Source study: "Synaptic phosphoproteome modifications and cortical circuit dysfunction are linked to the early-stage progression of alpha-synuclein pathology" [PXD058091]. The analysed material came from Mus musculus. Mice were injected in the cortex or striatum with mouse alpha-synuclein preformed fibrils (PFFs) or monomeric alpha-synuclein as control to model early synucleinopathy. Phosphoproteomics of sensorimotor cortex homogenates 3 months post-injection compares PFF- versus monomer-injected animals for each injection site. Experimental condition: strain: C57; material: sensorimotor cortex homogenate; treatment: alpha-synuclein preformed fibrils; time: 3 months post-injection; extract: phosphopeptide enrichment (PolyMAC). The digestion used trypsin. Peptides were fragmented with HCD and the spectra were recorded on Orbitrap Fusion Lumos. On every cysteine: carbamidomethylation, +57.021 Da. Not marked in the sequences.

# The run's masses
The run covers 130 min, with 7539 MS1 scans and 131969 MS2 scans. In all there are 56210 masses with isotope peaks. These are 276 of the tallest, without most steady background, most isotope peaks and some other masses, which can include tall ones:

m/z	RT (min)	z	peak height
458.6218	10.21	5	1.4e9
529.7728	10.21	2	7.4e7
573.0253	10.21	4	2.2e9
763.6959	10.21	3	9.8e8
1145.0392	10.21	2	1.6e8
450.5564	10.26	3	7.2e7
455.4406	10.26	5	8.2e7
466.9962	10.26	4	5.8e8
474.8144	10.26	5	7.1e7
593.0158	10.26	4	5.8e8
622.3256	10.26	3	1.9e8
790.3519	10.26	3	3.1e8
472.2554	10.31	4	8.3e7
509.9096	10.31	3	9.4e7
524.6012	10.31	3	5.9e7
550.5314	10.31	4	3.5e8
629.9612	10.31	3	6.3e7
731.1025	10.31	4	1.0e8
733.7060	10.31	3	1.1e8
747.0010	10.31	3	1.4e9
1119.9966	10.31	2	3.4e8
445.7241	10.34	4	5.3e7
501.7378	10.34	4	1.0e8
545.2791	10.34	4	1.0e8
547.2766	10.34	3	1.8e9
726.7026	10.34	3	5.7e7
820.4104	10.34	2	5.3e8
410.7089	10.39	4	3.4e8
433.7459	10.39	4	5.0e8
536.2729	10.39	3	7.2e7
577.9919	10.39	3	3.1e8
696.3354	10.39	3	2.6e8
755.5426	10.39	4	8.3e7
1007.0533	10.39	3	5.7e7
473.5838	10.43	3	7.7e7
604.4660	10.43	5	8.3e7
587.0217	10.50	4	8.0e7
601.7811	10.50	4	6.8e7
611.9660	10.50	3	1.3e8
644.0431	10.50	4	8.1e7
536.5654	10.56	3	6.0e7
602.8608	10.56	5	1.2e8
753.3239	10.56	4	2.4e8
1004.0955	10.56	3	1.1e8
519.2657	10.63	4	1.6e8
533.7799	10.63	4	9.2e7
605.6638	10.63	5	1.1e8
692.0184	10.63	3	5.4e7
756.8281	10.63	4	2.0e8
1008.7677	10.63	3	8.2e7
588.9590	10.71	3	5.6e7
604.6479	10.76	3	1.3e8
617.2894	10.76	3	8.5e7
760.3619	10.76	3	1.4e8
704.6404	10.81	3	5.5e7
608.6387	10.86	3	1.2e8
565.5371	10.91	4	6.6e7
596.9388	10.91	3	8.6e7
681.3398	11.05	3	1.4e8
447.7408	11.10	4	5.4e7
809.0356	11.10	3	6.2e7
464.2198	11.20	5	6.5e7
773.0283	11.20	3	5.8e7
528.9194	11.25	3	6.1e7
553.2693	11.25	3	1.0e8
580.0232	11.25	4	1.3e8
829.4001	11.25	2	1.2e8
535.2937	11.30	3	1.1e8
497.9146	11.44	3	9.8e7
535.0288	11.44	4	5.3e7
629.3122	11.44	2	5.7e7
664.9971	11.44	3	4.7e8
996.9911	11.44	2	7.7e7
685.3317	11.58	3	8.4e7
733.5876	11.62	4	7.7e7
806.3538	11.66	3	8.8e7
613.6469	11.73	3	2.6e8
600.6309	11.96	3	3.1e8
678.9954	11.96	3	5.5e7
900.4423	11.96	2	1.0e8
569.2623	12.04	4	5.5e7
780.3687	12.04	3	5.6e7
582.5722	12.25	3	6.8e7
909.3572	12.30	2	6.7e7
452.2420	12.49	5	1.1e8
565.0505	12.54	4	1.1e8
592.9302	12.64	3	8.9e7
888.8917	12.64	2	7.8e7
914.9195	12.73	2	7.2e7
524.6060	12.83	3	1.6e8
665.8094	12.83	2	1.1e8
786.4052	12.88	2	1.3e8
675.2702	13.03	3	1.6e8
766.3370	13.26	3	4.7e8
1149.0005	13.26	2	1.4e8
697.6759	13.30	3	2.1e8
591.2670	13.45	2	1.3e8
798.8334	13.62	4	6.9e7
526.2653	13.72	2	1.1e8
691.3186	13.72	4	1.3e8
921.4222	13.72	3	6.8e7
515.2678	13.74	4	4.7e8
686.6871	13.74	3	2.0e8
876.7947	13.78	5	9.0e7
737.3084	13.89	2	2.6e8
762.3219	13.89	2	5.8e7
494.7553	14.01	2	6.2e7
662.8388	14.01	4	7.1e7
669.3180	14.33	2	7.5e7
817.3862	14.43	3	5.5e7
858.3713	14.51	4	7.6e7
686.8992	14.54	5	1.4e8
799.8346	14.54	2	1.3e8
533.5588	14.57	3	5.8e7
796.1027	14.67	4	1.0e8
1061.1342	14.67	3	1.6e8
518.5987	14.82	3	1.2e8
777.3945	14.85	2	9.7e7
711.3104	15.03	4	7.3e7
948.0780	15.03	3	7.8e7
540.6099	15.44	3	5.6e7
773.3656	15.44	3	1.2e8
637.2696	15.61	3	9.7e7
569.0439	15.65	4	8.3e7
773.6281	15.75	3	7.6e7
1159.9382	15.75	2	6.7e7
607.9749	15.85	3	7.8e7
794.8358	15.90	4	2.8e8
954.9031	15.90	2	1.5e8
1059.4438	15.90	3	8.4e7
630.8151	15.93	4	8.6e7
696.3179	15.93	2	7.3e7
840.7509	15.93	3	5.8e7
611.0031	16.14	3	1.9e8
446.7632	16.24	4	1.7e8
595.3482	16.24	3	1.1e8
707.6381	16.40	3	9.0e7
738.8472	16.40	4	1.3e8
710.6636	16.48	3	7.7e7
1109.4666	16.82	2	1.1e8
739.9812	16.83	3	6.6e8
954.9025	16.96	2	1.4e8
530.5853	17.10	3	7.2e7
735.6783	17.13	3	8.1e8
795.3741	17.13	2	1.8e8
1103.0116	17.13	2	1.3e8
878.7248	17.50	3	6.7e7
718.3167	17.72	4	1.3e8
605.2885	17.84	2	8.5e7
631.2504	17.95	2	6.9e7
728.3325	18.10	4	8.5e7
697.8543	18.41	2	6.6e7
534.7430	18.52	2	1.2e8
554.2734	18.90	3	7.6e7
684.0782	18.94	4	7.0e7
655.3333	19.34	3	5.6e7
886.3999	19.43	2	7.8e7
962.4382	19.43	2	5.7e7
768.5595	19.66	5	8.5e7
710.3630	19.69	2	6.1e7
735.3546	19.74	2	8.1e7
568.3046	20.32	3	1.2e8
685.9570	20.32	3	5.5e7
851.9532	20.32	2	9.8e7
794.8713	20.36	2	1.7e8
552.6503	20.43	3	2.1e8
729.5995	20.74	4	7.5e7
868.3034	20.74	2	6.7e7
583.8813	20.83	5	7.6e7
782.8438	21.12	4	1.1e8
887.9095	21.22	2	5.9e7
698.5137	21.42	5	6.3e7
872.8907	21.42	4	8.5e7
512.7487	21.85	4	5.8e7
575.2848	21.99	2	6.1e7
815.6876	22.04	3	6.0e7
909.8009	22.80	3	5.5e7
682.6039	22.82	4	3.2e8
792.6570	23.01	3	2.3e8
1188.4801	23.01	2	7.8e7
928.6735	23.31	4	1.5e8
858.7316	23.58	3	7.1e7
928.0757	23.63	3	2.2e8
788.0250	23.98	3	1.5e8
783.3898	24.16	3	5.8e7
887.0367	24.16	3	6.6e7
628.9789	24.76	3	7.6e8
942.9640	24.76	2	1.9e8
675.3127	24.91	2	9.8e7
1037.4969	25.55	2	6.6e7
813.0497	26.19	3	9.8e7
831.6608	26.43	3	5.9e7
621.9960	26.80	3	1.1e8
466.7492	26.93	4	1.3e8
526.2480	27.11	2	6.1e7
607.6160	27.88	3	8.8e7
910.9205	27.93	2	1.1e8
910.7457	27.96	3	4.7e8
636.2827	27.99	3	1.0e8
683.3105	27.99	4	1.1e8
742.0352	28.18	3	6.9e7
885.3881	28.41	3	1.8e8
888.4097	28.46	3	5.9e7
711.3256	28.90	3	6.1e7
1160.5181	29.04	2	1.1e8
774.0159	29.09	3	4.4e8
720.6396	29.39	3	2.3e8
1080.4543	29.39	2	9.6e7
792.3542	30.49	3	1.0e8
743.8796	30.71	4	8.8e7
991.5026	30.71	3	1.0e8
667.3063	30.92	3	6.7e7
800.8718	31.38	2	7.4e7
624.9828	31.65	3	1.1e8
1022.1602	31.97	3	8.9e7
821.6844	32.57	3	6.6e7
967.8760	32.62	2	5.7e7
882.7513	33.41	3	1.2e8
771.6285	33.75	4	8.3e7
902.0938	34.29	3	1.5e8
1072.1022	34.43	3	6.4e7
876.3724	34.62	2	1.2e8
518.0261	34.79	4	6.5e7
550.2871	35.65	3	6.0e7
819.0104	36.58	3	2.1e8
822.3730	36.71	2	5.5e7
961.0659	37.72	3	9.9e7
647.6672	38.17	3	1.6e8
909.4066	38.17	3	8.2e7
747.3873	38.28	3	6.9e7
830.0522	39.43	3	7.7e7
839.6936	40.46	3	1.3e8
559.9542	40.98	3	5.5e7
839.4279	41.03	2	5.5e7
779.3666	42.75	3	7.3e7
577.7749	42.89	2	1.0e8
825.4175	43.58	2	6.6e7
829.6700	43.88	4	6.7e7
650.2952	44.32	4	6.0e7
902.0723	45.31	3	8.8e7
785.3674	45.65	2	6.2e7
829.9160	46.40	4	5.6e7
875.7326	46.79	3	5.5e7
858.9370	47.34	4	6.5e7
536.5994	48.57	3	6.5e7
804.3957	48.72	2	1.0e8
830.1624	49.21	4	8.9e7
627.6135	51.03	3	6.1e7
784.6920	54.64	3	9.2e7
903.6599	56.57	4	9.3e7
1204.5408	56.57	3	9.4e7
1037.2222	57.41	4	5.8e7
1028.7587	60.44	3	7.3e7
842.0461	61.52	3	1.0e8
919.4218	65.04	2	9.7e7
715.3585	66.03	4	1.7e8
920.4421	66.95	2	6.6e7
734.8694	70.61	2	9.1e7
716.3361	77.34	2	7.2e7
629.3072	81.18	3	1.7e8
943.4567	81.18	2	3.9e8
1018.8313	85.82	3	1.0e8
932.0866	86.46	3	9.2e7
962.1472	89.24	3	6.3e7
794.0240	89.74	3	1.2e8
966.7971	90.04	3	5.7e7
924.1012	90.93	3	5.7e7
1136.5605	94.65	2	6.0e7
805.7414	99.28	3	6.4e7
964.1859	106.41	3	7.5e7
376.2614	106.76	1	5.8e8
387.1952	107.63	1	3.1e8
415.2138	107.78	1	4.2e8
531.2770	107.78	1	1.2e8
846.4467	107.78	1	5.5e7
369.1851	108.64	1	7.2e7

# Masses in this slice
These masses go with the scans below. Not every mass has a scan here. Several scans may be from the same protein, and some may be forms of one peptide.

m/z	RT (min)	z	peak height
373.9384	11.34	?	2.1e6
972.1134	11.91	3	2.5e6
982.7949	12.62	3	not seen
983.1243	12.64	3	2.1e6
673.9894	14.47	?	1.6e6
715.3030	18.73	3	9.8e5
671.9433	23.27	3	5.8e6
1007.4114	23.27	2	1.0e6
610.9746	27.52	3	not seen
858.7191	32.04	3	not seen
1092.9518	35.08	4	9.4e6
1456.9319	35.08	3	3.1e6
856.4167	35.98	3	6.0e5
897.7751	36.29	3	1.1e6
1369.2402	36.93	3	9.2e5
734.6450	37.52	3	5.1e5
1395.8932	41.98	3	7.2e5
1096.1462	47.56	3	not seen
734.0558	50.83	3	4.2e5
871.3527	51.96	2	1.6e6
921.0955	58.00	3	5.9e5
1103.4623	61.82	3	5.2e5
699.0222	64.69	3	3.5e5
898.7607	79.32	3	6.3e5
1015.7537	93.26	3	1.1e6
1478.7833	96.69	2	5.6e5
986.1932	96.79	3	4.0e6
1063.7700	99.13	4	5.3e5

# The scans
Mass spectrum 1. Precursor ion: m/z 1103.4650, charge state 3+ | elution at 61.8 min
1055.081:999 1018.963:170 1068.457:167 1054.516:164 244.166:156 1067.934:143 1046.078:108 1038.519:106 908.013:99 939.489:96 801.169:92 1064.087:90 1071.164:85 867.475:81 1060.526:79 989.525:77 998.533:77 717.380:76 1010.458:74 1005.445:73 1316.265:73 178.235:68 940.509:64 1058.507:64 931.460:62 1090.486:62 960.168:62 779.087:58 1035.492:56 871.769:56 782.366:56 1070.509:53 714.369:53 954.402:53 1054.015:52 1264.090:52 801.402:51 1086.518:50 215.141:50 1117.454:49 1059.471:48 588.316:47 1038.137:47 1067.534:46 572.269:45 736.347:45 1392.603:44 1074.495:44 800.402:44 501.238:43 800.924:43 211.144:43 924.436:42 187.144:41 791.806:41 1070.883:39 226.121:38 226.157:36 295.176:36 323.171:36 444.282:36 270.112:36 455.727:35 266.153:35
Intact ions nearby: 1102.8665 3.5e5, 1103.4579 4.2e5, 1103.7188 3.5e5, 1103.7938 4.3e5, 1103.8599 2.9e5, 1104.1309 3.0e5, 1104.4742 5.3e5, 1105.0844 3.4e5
Call: AISNDALDSSTPGSEGS(ph)S(ph)PDAQEDVTGDSLPK selected as M+1, 20%; else AISNDALDSSTPGS(ph)EGSS(ph)PDAQEDVTGDSLPK selected as M+1, 20%; else AISNDALDSST(ph)PGSEGSS(ph)PDAQEDVTGDSLPK selected as M+1, 15%; else AISNDALDSS(ph)TPGSEGSS(ph)PDAQEDVTGDSLPK selected as M+1, 5%
Fragment ions (first sequence): y2+ at 244.166, y4+ at 444.282, y7+ at 717.380, y9+ at 931.460, y10+ at 1060.526, y14++ at 736.347, b5+ at 501.238, b6+ at 572.269, y2-H2O+ at 226.157, y21-H3PO4++ at 1067.934, b8-H2O+ at 782.366

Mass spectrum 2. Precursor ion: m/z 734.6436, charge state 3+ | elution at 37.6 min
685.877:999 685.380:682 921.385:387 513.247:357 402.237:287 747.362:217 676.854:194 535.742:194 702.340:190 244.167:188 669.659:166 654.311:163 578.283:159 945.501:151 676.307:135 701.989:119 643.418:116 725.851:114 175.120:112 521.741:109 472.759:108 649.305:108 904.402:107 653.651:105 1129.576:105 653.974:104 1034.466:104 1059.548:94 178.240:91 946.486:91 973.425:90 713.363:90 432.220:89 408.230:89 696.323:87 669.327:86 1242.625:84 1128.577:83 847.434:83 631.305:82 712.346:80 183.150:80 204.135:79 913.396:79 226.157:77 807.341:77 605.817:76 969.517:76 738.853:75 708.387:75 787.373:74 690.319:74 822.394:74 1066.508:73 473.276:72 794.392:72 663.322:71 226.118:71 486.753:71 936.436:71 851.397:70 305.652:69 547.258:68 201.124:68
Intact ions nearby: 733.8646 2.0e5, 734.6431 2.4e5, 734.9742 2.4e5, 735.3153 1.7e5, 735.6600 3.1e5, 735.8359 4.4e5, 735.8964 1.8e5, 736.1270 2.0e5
Call: SRDAT(ph)PPVS(ph)PINMEDQER, 60%; else S(ph)RDATPPVS(ph)PINMEDQER, 35%
Fragment ions (first sequence): y1+ at 175.120, y3+ at 432.220, y4+ at 547.258, y5+ at 676.307, y6+ at 807.341, y7+ at 921.385, y8+ at 1034.466, b8+ at 904.402, y13-H3PO4++ at 747.362, b5-H3PO4+ at 513.247, b6-H3PO4++ at 305.652, b9-H3PO4+ at 973.425, b10-H3PO4++ at 535.742, b12-H3PO4++ at 649.305, prec-H3PO4+++ at 701.989

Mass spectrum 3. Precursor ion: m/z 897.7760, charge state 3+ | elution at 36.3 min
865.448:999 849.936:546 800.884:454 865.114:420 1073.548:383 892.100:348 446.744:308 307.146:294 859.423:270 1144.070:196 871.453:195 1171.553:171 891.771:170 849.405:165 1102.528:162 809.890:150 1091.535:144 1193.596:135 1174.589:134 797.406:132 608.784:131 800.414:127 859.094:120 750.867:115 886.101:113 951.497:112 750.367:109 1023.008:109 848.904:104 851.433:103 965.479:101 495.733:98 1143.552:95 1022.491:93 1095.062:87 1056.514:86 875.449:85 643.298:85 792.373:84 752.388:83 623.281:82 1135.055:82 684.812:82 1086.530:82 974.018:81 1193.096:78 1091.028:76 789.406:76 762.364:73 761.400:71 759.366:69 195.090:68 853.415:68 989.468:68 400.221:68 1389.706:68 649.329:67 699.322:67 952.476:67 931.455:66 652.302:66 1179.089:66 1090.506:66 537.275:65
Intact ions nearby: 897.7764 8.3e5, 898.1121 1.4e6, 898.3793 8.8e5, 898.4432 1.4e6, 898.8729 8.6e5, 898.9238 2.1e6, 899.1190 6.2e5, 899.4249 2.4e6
Call: GGPALDRRS(ph)PESTLTPTLNQNVCK, 99%
Fragment ions: y2+ at 307.146, y6+ at 762.364, y7+ at 875.449, y9+ at 1073.548, y9++ at 537.275, y10+ at 1174.589, y15++ at 851.433, y18++ at 1091.028, b9++ at 495.733, b11++ at 608.784, b12++ at 652.302, b14++ at 759.366, b15++ at 809.890, b18++ at 965.479, b19++ at 1022.491, b20++ at 1086.530, b21++ at 1143.552, b22++ at 1193.096, y9-NH3+ at 1056.514, b9-H3PO4++ at 446.744, b12-H2O++ at 643.298, b14-H2O++ at 750.367, b15-H2O++ at 800.884, b16-H2O++ at 849.405, b21-NH3++ at 1135.055, prec-H3PO4+++ at 865.114, prec-H2O+++ at 891.771, prec-NH3+++ at 892.100, b14-H2O++ iso1 at 750.867, prec-H3PO4+++ iso1 at 865.448, y18++ iso1 at 1091.535, b22++ iso1 at 1193.596

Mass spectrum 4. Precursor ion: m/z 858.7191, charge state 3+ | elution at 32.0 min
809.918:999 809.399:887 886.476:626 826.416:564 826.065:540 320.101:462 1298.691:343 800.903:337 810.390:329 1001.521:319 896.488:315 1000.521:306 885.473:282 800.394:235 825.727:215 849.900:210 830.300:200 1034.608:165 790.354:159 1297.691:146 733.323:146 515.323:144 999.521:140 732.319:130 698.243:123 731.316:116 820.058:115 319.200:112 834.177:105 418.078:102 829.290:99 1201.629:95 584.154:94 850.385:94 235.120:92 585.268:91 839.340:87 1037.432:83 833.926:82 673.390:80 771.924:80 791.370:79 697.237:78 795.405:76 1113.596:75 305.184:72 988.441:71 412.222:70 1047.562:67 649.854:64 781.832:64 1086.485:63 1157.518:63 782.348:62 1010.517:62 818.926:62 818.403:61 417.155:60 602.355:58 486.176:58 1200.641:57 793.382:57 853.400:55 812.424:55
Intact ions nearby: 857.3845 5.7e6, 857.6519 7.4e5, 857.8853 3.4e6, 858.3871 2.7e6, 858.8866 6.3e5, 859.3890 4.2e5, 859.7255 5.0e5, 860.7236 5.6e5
Call: DGS(ph)TRLSLDDDGNHNPPSNPVTGK selected as M+1, 40%; else DGSTRLS(ph)LDDDGNHNPPSNPVTGK selected as M+1, 10%; else DGST(ph)RLSLDDDGNHNPPSNPVTGK selected as M+1, 5%
Fragment ions (first sequence): y3+ at 305.184, y9+ at 896.488, y10+ at 1010.517, b15++ at 839.340, b8-H3PO4+ at 812.424, b11-H3PO4+ at 1157.518, b14-H3PO4++ at 733.323, b15-H3PO4++ at 790.354, prec-H3PO4+++ at 825.727, prec-H3PO4+++ iso1 at 826.065

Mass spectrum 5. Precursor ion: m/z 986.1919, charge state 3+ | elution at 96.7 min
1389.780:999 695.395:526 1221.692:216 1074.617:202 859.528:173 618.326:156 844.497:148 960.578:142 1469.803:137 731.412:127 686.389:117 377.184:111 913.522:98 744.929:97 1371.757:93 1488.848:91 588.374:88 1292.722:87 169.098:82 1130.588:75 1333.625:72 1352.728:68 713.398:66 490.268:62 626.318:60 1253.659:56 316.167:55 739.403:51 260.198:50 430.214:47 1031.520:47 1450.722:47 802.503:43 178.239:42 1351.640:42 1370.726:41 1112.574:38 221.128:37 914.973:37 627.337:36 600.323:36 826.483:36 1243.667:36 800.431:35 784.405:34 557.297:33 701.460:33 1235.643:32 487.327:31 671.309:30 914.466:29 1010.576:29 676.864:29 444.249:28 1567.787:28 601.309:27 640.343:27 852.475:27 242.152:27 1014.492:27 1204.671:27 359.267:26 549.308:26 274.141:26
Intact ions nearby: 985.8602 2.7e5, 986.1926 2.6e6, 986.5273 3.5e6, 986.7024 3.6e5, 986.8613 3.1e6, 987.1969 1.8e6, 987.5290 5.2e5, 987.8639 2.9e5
Call: TFQLQLLS(ph)PSSSVVPAFNTGTITQVIK, 75%; else TFQLQLLSPS(ph)SSVVPAFNTGTITQVIK, 15%; else TFQLQLLSPSS(ph)SVVPAFNTGTITQVIK, 5%
Fragment ions (first sequence): y2+ at 260.198, y3+ at 359.267, y4+ at 487.327, y5+ at 588.374, y6+ at 701.460, y7+ at 802.503, y8+ at 859.528, y9+ at 960.578, y10+ at 1074.617, y11+ at 1221.692, y12+ at 1292.722, y13+ at 1389.780, y13++ at 695.395, y14+ at 1488.848, y14++ at 744.929, b3+ at 377.184, b4+ at 490.268, b5+ at 618.326, b6+ at 731.412, b7+ at 844.497, b14+ at 1567.787, y11-NH3+ at 1204.671, y13-H2O++ at 686.389, b5-H2O+ at 600.323, b6-H2O+ at 713.398, b7-H2O+ at 826.483, b8-H3PO4+ at 913.522, b9-H3PO4+ at 1010.576, b12-H2O+ at 1351.640, b13-H3PO4+ at 1370.726, b14-H3PO4+ at 1469.803, a2+ at 221.128, int PA at 169.098, int QL at 242.152, int SSV at 274.141, int PAF at 316.167, int TITQ at 444.249, int PSSSVV at 557.297

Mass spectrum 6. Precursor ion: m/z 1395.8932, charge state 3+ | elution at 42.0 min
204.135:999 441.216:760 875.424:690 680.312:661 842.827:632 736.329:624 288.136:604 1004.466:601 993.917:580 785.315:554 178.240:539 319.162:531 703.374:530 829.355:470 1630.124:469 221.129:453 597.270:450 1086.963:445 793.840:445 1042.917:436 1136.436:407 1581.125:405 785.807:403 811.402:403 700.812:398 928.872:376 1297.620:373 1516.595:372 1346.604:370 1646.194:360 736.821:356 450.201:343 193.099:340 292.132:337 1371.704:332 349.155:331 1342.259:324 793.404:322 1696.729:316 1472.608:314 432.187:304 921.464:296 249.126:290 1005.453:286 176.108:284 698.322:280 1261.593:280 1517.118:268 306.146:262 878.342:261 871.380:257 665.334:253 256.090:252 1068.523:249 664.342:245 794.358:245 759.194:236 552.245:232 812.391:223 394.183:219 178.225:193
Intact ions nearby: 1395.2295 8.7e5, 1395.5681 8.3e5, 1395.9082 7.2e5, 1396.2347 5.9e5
Call: FTGYQTIQQQSSSETEGEGGNTADAS(ph)S(ph)EEEGDRVEDGK selected as M+2, 85%
Fragment ions: y2+ at 204.135, y3+ at 319.162, y6+ at 703.374, y8+ at 875.424, y9+ at 1004.466, b2+ at 249.126, b3+ at 306.146, b5+ at 597.270, b6+ at 698.322, b7+ at 811.402, y14-H3PO4++ at 785.315, y15-H3PO4++ at 842.827, y16-H3PO4++ at 878.342, y17-H3PO4++ at 928.872, y20-H3PO4++ at 1042.917, b3-H2O+ at 288.136, b6-H2O+ at 680.312, a2+ at 221.129, int TGYQ at 450.201

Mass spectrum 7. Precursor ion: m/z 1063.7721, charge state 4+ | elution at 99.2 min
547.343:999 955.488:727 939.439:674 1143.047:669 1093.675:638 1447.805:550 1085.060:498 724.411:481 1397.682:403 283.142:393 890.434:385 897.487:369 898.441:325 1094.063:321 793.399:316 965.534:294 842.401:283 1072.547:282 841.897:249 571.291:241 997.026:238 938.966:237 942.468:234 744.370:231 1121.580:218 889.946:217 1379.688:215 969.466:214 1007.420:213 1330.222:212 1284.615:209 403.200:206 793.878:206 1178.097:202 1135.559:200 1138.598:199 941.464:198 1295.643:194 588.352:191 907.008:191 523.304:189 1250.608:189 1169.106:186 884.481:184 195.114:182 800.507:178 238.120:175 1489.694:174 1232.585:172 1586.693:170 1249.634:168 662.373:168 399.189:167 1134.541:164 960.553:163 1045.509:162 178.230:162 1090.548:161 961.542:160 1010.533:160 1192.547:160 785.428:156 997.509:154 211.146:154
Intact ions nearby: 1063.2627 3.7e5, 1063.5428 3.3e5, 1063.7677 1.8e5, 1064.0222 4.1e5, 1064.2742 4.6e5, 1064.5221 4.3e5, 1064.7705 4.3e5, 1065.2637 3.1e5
Call: VECTPTPIAPSMLPAFSPAPPT(ph)PPTS(ph)PPCPPVVLSAAIAR, 80%; else VECTPTPIAPSMLPAFS(ph)PAPPTPPTS(ph)PPCPPVVLSAAIAR, 5%
Fragment ions (first sequence): y6+ at 588.352, y8+ at 800.507, y11+ at 1093.675, y11++ at 547.343, y14+ at 1447.805, y14++ at 724.411, y18++ at 955.488, y21++ at 1143.047, b8+ at 898.441, b9+ at 969.466, b12+ at 1284.615, b13+ at 1397.682, y21-H3PO4++ at 1094.063, y21-NH3++ at 1134.541, y23-H3PO4++ at 1178.097, b11-H2O+ at 1135.559, b13-H2O+ at 1379.688, int PAFS at 403.200, int PAFSPA at 571.291

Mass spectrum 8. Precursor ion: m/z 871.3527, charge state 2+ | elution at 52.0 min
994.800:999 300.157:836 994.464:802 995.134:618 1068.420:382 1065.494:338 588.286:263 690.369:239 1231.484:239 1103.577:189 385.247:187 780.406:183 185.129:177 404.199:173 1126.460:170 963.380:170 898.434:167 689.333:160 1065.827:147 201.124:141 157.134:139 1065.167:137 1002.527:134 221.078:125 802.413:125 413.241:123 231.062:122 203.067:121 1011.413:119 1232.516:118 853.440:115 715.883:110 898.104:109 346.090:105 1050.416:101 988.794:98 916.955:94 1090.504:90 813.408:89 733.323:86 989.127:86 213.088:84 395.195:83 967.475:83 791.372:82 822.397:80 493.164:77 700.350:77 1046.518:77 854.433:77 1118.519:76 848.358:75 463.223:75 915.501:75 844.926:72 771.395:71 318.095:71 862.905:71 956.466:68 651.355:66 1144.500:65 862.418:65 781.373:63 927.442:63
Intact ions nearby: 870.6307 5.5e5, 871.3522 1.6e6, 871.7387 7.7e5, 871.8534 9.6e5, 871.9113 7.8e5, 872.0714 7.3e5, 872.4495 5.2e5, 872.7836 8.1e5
Call: LADLYGS(ph)KDTFDDDS, 75%; else LADLYGSKDT(ph)FDDDS, 15%
Fragment ions (first sequence): y2+ at 221.078, b2+ at 185.129, b3+ at 300.157, b4+ at 413.241, b10+ at 1144.500, y2-H2O+ at 203.067, y3-H2O+ at 318.095, y10-H3PO4+ at 1068.420, y11-H3PO4+ at 1231.484, b10-H3PO4+ at 1046.518, a2+ at 157.134, a4+ at 385.247, int DDD at 346.090, int ADLY at 463.223

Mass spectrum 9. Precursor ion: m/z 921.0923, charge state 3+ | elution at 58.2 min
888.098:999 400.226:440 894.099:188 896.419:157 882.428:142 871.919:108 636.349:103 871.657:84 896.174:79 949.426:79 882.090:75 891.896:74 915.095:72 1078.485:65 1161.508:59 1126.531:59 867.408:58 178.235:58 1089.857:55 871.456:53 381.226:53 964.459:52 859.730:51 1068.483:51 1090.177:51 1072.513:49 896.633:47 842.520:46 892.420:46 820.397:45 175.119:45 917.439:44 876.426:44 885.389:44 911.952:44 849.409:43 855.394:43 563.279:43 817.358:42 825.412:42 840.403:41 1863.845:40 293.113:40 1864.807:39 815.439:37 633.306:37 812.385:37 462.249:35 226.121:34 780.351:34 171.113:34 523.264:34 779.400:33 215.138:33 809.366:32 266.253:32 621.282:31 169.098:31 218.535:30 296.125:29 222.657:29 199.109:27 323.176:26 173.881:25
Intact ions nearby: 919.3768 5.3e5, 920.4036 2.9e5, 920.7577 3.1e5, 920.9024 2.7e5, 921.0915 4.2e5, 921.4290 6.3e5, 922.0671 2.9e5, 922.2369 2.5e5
Call: LQNLRAS(ph)CEALYSEMDPEERLR selected as M+1, 30%; else LQNLRASCEALYS(ph)EMDPEERLR selected as M+1, 25%
Fragment ions (first sequence): y1+ at 175.119, y3++ at 222.657, y6++ at 400.226, y8++ at 523.264, y15++ at 949.426, b10-H3PO4++ at 563.279, b16-H3PO4+ at 1863.845, prec-H3PO4+++ at 888.098, prec-NH3+++ at 915.095

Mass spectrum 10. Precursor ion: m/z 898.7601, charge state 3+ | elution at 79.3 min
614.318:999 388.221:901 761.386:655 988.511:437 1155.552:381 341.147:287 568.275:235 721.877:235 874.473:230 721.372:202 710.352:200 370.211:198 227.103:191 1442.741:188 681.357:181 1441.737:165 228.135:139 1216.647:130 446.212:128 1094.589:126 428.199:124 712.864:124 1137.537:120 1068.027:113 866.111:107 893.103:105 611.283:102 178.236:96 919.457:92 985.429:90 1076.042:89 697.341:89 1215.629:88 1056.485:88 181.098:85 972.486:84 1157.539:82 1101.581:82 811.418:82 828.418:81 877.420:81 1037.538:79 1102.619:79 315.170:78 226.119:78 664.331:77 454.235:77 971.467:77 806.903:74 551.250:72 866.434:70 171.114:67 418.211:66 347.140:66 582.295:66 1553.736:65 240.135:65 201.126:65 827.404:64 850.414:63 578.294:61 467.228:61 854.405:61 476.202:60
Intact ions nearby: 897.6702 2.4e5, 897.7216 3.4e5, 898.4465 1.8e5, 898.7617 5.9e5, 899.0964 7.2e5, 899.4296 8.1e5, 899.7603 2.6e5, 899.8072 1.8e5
Call: AVGSMPTAGSAGS(ph)VPENLNLFPEPGSK, 60%; else AVGSMPTAGS(ph)AGSVPENLNLFPEPGSK, 25%; else AVGSMPT(ph)AGSAGSVPENLNLFPEPGSK, 10%
Fragment ions (first sequence): y4+ at 388.221, y6+ at 614.318, y7+ at 761.386, y8+ at 874.473, y9+ at 988.511, y11+ at 1215.629, y13+ at 1441.737, y13++ at 721.372, y15++ at 854.405, b2+ at 171.114, b3+ at 228.135, b4+ at 315.170, b5+ at 446.212, y4-H2O+ at 370.211, y12-NH3++ at 664.331, y13-NH3++ at 712.864, y22-H3PO4++ at 1076.042, b5-H2O+ at 428.199, b8-H2O+ at 697.341, b13-H3PO4+ at 1056.485, b14-H3PO4+ at 1155.552, a5+ at 418.211, int PE at 227.103, int PEN at 341.147, int PENL at 454.235, int PENLN at 568.275, int PENLNL at 681.357, y13++ iso1 at 721.877, y13+ iso1 at 1442.741

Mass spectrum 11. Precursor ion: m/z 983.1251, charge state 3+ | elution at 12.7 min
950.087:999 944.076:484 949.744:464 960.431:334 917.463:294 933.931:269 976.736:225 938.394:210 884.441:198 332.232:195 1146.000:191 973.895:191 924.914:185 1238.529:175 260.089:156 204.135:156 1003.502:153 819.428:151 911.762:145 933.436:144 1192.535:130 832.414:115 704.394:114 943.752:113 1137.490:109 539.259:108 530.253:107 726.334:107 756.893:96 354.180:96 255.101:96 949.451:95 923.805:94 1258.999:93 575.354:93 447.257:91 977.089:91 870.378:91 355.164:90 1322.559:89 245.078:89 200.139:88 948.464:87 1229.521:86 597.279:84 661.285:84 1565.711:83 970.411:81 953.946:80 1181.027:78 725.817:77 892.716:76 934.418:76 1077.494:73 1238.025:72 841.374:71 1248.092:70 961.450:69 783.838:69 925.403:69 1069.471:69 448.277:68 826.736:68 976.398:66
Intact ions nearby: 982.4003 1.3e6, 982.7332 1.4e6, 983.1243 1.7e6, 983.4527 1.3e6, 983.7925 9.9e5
Call: NLGS(ph)PPKS(ph)PTHASPQHTQTEKDSTLK selected as M+1, 40%
Fragment ions: y4+ at 448.277, y13++ at 756.893, y18++ at 1003.502, y22++ at 1248.092, b21++ at 1192.535, b4-H3PO4+ at 354.180, a2+ at 200.139

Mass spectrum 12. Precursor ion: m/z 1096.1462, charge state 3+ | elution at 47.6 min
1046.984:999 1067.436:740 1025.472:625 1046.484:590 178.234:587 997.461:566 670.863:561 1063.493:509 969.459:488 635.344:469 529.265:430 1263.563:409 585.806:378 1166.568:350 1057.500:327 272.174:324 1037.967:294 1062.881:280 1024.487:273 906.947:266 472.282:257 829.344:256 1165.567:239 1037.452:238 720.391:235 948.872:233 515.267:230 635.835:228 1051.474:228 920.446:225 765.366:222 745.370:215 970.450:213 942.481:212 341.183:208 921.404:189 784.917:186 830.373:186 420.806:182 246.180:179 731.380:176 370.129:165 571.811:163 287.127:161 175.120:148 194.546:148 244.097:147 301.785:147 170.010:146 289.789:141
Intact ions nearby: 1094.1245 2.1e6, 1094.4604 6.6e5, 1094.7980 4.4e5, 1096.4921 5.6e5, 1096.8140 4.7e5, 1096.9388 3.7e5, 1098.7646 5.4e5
Call: GSGPVHISGQHLVAVEEDAES(ph)EDEDEEDVK, 90%
Fragment ions: y2+ at 246.180, b10+ at 920.446, b11+ at 1057.500, b11++ at 529.265, b12++ at 585.806, b13++ at 635.344, b14++ at 670.863, b15++ at 720.391, b16++ at 784.917, b18++ at 906.947, b19++ at 942.481, prec-H3PO4+++ at 1063.493, int SGPV at 341.183

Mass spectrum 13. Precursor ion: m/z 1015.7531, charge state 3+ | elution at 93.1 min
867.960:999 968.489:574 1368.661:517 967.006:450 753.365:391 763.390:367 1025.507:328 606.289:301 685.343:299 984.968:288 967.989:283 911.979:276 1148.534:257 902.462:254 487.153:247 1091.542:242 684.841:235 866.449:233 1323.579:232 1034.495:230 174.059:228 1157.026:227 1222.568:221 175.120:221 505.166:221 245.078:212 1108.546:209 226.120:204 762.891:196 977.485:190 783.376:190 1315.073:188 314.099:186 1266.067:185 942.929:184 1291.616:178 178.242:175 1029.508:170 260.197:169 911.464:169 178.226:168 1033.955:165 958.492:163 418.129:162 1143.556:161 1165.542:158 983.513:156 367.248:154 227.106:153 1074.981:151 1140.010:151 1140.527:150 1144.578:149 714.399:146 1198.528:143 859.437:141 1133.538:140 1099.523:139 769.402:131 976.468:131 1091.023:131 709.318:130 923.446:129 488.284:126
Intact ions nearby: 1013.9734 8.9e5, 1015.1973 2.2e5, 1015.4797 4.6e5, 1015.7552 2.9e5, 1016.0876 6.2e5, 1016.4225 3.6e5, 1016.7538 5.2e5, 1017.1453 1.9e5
Call: (ac)-MEDS(ph)MDM(ox)DMSPLRPQNYLFGCELK, 50%; else (ac)-MEDSMDMDM(ox)S(ph)PLRPQNYLFGCELK, 25%; else (ac)-MEDS(ph)MDMDM(ox)SPLRPQNYLFGCELK, 20%; else (ac)-MEDS(ph)M(ox)DMDMSPLRPQNYLFGCELK, 5%
Fragment ions (first sequence): y2+ at 260.197, y5+ at 606.289, y6+ at 753.365, y7+ at 866.449, y8+ at 1029.508, y9+ at 1143.556, y11+ at 1368.661, y11++ at 684.841, y12++ at 762.891, y14++ at 867.960, y15++ at 911.464, y17++ at 1034.495, y19++ at 1165.542, b1+ at 174.059, b3+ at 418.129, y14-NH3++ at 859.437, y15-H2O++ at 902.462, y16-H2O++ at 967.989, y16-NH3++ at 968.489, y17-H2O++ at 1025.507, y18-NH3++ at 1099.523, y19-CH4SO++ at 1133.538, y19-NH3++ at 1157.026, b4-H3PO4+ at 487.153, int PQ at 226.120, int ED at 245.078, int PLR at 367.248, y11++ iso1 at 685.343

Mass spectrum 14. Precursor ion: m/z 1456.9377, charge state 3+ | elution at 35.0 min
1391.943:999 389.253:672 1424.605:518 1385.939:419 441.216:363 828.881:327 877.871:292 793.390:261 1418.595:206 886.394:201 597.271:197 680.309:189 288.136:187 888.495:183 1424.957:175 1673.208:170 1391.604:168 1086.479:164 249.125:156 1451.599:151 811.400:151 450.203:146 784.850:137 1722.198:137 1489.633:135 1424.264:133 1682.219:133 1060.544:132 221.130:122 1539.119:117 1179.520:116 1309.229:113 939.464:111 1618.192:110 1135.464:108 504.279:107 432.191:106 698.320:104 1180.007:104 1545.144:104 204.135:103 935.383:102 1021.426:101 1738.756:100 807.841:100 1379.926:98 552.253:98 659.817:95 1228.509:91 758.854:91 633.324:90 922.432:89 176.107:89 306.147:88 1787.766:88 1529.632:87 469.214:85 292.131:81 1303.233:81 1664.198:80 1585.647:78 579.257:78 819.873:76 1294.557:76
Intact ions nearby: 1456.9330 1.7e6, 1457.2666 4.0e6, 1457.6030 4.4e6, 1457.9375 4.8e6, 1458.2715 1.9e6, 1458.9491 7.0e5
Call: FTGYQTIQQQSSSETEGEGGNTADAS(ph)S(ph)EEEGDRVEDGKGK, 98%
Fragment ions: y2+ at 204.135, y4+ at 389.253, y5+ at 504.279, y6+ at 633.324, y8+ at 888.495, y10+ at 1060.544, y12++ at 659.817, y14++ at 807.841, b2+ at 249.125, b3+ at 306.147, b4+ at 469.214, b5+ at 597.271, b6+ at 698.320, b7+ at 811.400, b8+ at 939.464, y14-H3PO4++ at 758.854, y16-H3PO4++ at 877.871, y17-H3PO4++ at 935.383, y19-H3PO4++ at 1021.426, y22-H3PO4++ at 1135.464, y24-H3PO4++ at 1228.509, y28-H3PO4++ at 1451.599, b3-H2O+ at 288.136, b5-H2O+ at 579.257, b6-H2O+ at 680.309, b7-H2O+ at 793.390, b8-NH3+ at 922.432, a2+ at 221.130, a4+ at 441.216, prec-H3PO4+++ at 1424.264, int YQ at 292.131, int TGYQ at 450.203, prec-H3PO4+++ iso1 at 1424.605

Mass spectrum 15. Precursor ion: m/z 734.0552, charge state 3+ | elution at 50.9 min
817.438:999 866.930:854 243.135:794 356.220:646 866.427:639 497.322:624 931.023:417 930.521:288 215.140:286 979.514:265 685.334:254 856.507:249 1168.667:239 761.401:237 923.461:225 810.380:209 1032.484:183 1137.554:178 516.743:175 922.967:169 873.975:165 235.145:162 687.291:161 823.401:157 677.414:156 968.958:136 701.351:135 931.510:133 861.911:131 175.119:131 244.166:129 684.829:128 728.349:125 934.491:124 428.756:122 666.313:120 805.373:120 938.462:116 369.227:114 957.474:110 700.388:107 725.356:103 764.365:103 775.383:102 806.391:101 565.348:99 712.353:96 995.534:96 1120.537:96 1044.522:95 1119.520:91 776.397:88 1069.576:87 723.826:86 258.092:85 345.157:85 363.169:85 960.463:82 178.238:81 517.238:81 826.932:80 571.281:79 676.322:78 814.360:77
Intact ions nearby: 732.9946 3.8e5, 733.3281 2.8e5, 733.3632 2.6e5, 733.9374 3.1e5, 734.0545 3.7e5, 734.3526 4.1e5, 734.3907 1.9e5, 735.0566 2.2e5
Call: IELLPSRPYVPCPT(ph)PPRK, 90%
Fragment ions: y4+ at 497.322, y6+ at 775.383, y8+ at 1032.484, y8++ at 516.743, y14++ at 866.427, y15++ at 922.967, y16++ at 979.514, b2+ at 243.135, b3+ at 356.220, b10+ at 1168.667, y6-H3PO4+ at 677.414, y8-H3PO4+ at 934.491, y14-H3PO4++ at 817.438, y15-H3PO4++ at 873.975, y16-H3PO4++ at 930.521, a2+ at 215.140, int PC at 258.092, y14++ iso1 at 866.930, y15++ iso1 at 923.461, y16-H3PO4++ iso1 at 931.023

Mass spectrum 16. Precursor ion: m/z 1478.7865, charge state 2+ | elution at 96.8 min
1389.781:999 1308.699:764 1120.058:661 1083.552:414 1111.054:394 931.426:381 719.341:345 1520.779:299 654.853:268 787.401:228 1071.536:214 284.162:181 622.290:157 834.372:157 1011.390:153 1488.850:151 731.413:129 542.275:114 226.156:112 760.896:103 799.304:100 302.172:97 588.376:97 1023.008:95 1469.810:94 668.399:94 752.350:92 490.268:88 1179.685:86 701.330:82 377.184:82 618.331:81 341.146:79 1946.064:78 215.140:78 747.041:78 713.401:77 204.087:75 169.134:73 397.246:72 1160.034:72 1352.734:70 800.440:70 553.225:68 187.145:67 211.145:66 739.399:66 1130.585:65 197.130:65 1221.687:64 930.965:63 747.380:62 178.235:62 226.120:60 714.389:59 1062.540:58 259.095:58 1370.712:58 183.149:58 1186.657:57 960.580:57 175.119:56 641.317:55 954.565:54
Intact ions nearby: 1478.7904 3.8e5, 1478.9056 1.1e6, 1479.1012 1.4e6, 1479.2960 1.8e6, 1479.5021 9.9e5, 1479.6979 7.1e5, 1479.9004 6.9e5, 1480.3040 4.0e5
Call: TFQLQLLS(ph)PSSSVVPAFNTGTITQVIK, 75%; else TFQLQLLSPSSS(ph)VVPAFNTGTITQVIK, 5%; else TFQLQLLSPSS(ph)SVVPAFNTGTITQVIK, 5%
Fragment ions (first sequence): y5+ at 588.376, y9+ at 960.580, y11+ at 1221.687, y13+ at 1389.781, y14+ at 1488.850, y19+ at 1946.064, b3+ at 377.184, b4+ at 490.268, b5+ at 618.331, b6+ at 731.413, b6-H2O+ at 713.401, b6-NH3+ at 714.389, b14-H3PO4+ at 1469.810

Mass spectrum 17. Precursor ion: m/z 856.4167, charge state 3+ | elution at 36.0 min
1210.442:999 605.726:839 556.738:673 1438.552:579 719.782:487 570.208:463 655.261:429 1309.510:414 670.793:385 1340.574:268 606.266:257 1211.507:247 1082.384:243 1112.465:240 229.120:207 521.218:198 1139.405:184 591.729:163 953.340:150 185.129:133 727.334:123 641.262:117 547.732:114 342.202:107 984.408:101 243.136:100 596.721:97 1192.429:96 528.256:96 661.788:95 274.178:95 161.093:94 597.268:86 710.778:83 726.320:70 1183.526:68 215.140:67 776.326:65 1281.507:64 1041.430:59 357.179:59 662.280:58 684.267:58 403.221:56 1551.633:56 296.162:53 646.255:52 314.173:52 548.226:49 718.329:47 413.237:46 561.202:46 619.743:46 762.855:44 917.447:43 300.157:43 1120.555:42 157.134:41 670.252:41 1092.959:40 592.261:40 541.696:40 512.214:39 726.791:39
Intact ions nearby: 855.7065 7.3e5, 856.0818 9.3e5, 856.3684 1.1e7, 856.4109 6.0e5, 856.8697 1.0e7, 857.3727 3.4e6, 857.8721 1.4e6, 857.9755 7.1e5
Call: unknown

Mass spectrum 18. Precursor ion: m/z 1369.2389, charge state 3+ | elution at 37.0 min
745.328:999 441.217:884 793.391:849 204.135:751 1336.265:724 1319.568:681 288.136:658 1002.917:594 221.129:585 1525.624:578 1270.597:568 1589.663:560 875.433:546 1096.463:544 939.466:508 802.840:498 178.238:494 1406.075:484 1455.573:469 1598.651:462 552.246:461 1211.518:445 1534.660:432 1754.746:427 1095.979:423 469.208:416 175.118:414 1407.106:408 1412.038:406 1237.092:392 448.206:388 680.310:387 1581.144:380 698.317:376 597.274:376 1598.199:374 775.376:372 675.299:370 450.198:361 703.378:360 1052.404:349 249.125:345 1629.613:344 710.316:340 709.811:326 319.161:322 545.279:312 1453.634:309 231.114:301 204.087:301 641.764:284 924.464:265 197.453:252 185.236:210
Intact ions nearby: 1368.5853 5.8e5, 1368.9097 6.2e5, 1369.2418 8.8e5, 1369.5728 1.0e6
Call: FTGYQTIQQQSSSETEGEGGNTADAS(ph)SEEEGDRVEDGK selected as M+2, 50%; else FTGYQTIQQQSSSETEGEGGNTADASS(ph)EEEGDRVEDGK selected as M+2, 40%
Fragment ions (first sequence): y2+ at 204.135, y3+ at 319.161, y4+ at 448.206, y6+ at 703.378, y8+ at 875.433, y12++ at 675.299, b2+ at 249.125, b4+ at 469.208, b5+ at 597.274, b6+ at 698.317, b8+ at 939.466, y13-H3PO4++ at 709.811, y14-H3PO4++ at 745.328, y15-H3PO4++ at 802.840, y20-H3PO4++ at 1002.917, y22-H3PO4++ at 1095.979, y28-H3PO4++ at 1406.075, b2-H2O+ at 231.114, b3-H2O+ at 288.136, b6-H2O+ at 680.310, b7-H2O+ at 793.391, a2+ at 221.129, a4+ at 441.217, int TGYQ at 450.198, y13-H3PO4++ iso1 at 710.316

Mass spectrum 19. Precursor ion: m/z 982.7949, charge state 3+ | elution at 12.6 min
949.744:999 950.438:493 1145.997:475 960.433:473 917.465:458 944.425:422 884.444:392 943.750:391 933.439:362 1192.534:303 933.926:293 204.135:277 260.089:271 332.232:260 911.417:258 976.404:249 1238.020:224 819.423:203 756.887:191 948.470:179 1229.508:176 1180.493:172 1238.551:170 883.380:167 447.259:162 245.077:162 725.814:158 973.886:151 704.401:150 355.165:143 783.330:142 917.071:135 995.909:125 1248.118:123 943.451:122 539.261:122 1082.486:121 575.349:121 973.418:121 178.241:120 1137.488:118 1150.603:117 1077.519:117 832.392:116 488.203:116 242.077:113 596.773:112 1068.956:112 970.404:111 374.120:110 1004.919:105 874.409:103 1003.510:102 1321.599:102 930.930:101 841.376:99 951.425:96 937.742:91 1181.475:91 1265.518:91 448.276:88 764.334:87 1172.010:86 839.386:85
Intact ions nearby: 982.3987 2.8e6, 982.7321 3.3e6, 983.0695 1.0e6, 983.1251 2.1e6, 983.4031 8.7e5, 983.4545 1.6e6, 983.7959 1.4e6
Call: NLGS(ph)PPKS(ph)PTHASPQHTQTEKDSTLK, 30%; else NLGS(ph)PPKSPTHAS(ph)PQHTQTEKDSTLK, 15%; else NLGSPPKS(ph)PTHAS(ph)PQHTQTEKDSTLK, 10%
Fragment ions (first sequence): y4+ at 448.276, y10+ at 1150.603, y13++ at 756.887, y18++ at 1003.510, y22++ at 1248.118, b21++ at 1192.534, b18-NH3++ at 1004.919

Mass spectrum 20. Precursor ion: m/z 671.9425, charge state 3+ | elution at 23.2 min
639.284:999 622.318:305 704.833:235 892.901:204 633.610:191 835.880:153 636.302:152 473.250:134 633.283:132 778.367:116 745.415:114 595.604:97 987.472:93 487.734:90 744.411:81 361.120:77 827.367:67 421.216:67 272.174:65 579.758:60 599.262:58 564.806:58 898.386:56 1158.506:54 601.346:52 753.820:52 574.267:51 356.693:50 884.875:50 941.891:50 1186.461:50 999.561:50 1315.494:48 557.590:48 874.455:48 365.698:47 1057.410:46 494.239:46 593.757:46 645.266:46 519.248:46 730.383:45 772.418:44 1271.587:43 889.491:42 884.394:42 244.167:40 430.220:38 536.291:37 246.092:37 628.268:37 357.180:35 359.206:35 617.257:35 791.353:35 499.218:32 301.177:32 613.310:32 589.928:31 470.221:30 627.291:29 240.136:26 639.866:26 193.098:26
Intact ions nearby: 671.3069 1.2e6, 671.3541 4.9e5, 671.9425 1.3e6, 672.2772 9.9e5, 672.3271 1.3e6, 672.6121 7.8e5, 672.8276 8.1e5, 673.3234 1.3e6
Call: MNDFHIS(ph)DDEEKNSPR, 99%
Fragment ions: y2+ at 272.174, y3+ at 359.206, y4+ at 473.250, y5+ at 601.346, y5++ at 301.177, y6+ at 730.383, y6++ at 365.698, y7++ at 430.220, y8++ at 487.734, y12++ at 753.820, y14++ at 884.875, y15++ at 941.891, b2+ at 246.092, b3+ at 361.120, y6-H2O++ at 356.693, y7-H2O++ at 421.216, y10-H3PO4+ at 1158.506, y10-H3PO4++ at 579.758, y11-H3PO4+ at 1271.587, y11-H3PO4++ at 636.302, y12-H3PO4++ at 704.833, y13-H3PO4++ at 778.367, y14-H3PO4++ at 835.880, y15-H3PO4++ at 892.901, b9-H3PO4+ at 1057.410, b10-H3PO4+ at 1186.461, b11-H3PO4+ at 1315.494, prec-H3PO4+++ at 639.284

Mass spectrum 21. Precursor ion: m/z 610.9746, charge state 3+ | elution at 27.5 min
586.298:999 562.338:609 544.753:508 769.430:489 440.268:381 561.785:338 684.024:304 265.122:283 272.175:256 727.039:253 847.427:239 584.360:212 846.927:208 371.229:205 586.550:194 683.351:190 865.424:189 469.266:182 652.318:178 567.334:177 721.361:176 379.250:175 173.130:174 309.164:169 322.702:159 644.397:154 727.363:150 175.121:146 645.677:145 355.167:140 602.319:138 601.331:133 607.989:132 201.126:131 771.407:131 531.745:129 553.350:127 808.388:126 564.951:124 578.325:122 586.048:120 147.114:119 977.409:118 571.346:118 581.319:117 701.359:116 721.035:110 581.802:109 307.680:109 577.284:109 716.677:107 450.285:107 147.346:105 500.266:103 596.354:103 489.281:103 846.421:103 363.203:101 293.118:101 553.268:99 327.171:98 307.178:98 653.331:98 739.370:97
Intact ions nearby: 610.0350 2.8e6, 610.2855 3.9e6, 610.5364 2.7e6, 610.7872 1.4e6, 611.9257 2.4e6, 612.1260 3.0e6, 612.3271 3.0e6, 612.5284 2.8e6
Call: KHIPPAPLASS(ph)PTFCK, 75%; else KHIPPAPLAS(ph)SPTFCK, 15%
Fragment ions (first sequence): y1+ at 147.114, y5+ at 652.318, b3+ at 379.250, b6+ at 644.397, b6++ at 322.702, b7++ at 371.229, prec-H3PO4+++ at 578.325

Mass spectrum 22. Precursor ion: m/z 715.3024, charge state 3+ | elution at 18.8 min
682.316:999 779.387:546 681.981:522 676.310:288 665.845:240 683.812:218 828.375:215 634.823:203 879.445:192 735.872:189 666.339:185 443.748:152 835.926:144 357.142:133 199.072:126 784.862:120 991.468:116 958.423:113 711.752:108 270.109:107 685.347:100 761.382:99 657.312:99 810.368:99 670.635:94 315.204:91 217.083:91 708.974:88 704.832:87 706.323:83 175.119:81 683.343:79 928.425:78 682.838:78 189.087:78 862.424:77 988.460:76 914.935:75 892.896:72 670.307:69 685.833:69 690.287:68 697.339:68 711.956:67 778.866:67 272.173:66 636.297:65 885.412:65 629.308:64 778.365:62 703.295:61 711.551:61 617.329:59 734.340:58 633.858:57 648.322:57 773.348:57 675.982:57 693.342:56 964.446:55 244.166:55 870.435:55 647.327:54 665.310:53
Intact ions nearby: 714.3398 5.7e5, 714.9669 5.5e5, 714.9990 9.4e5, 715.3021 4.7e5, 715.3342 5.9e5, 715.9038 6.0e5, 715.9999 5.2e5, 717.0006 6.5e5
Call: KMNDFHIS(ph)DDEEKNSPR selected as M+2, 50%; else KMNDFHISDDEEKNS(ph)PR selected as M+2, 30%
Fragment ions (first sequence): y1+ at 175.119, y2+ at 272.173, b6+ at 773.348, y11-H3PO4++ at 636.297, y12-H3PO4++ at 704.832, y13-H3PO4++ at 778.365, y15-H3PO4++ at 892.896, y16-H3PO4++ at 958.423, prec-H3PO4+++ at 681.981, prec-NH3+++ at 708.974, prec-H3PO4+++ iso1 at 682.316, y13-H3PO4++ iso1 at 778.866

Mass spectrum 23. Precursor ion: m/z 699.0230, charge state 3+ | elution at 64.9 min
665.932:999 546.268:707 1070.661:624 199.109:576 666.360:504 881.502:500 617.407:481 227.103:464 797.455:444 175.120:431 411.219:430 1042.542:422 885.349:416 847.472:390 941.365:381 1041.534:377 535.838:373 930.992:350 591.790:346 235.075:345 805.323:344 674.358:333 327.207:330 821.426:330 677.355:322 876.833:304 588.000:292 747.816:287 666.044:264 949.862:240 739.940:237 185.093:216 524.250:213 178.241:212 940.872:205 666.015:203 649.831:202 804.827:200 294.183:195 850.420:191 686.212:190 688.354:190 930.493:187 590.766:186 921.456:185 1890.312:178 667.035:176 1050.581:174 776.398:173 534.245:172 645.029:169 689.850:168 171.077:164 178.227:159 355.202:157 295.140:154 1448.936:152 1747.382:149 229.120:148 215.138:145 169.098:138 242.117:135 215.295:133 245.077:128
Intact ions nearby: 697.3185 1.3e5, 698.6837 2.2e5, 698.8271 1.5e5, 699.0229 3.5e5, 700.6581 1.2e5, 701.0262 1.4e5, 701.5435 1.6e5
Call: SM(ox)S(ph)VDLSHAPLKDPLLFK selected as M+1, 75%
Fragment ions: y2+ at 294.183, y5+ at 617.407, y9+ at 1070.661, y9++ at 535.838, y13++ at 739.940, y14++ at 797.455, y16++ at 930.493, b2+ at 235.075, y16-H3PO4++ at 881.502, b2-CH4SO+ at 171.077, prec-CH4SO+++ at 677.355, y16++ iso1 at 930.992

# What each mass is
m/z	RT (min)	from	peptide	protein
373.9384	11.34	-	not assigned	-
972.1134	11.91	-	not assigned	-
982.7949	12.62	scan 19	NLGS(ph)PPKS(ph)PTHASPQHTQTEKDSTLK (only a guess)	Bltp3b, if the peptide is right
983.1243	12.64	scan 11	NLGS(ph)PPKS(ph)PTHASPQHTQTEKDSTLK selected as M+1 (only a guess)	Bltp3b, if the peptide is right
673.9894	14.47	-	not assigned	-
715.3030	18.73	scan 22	KMNDFHIS(ph)DDEEKNSPR selected as M+2 (only a guess)	Map9, if the peptide is right
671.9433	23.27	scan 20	MNDFHIS(ph)DDEEKNSPR	Map9
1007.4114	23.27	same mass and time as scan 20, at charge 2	MNDFHIS(ph)DDEEKNSPR	Map9
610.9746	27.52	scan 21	KHIPPAPLASS(ph)PTFCK (site uncertain)	Kcnc2
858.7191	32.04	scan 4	DGS(ph)TRLSLDDDGNHNPPSNPVTGK selected as M+1 (only a guess)	Bltp3b, if the peptide is right
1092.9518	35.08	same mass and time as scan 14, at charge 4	FTGYQTIQQQSSSETEGEGGNTADAS(ph)S(ph)EEEGDRVEDGKGK	Hdgfl3
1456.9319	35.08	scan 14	FTGYQTIQQQSSSETEGEGGNTADAS(ph)S(ph)EEEGDRVEDGKGK	Hdgfl3
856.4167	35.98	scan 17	not assigned	-
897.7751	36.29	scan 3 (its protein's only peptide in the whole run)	GGPALDRRS(ph)PESTLTPTLNQNVCK	Rassf5 (rests on one peptide)
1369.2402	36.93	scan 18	FTGYQTIQQQSSSETEGEGGNTADAS(ph)SEEEGDRVEDGK selected as M+2 (site uncertain)	Hdgfl3
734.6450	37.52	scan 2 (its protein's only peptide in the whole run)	SRDAT(ph)PPVS(ph)PINMEDQER (site uncertain)	Junb (rests on one peptide)
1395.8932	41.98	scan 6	FTGYQTIQQQSSSETEGEGGNTADAS(ph)S(ph)EEEGDRVEDGK selected as M+2	Hdgfl3
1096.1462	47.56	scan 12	GSGPVHISGQHLVAVEEDAES(ph)EDEDEEDVK	Npm1
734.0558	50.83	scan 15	IELLPSRPYVPCPT(ph)PPRK	Arid1a
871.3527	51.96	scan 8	LADLYGS(ph)KDTFDDDS (site uncertain)	Cdh11
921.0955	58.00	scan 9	LQNLRAS(ph)CEALYSEMDPEERLR selected as M+1 (only a guess)	Cacna1b, if the peptide is right
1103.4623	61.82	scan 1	AISNDALDSSTPGSEGS(ph)S(ph)PDAQEDVTGDSLPK selected as M+1 (only a guess)	Map9, if the peptide is right
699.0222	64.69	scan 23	SM(ox)S(ph)VDLSHAPLKDPLLFK selected as M+1 (uncertain)	Bltp3b, if the peptide is right
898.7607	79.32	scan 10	AVGSMPTAGSAGS(ph)VPENLNLFPEPGSK (site uncertain)	Smap2
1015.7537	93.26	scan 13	(ac)-MEDS(ph)MDM(ox)DMSPLRPQNYLFGCELK (site uncertain)	Npm1
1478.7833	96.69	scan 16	TFQLQLLS(ph)PSSSVVPAFNTGTITQVIK (site uncertain)	Ap1g1
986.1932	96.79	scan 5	TFQLQLLS(ph)PSSSVVPAFNTGTITQVIK (site uncertain)	Ap1g1
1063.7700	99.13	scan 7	VECTPTPIAPSMLPAFSPAPPT(ph)PPTS(ph)PPCPPVVLSAAIAR (site uncertain)	Eif4g3

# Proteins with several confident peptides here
- Scans 6, 14 and 18: 2 peptides of Hepatoma-derived growth factor-related protein 3 (Hdgfl3, Q9JMG7). These scans cover residues 96-135 of its 202 residues.
- Scans 12 and 13: 2 peptides of Nucleophosmin (Npm1, Q61937). These scans cover residues 1-24 and 105-134 of its 292 residues.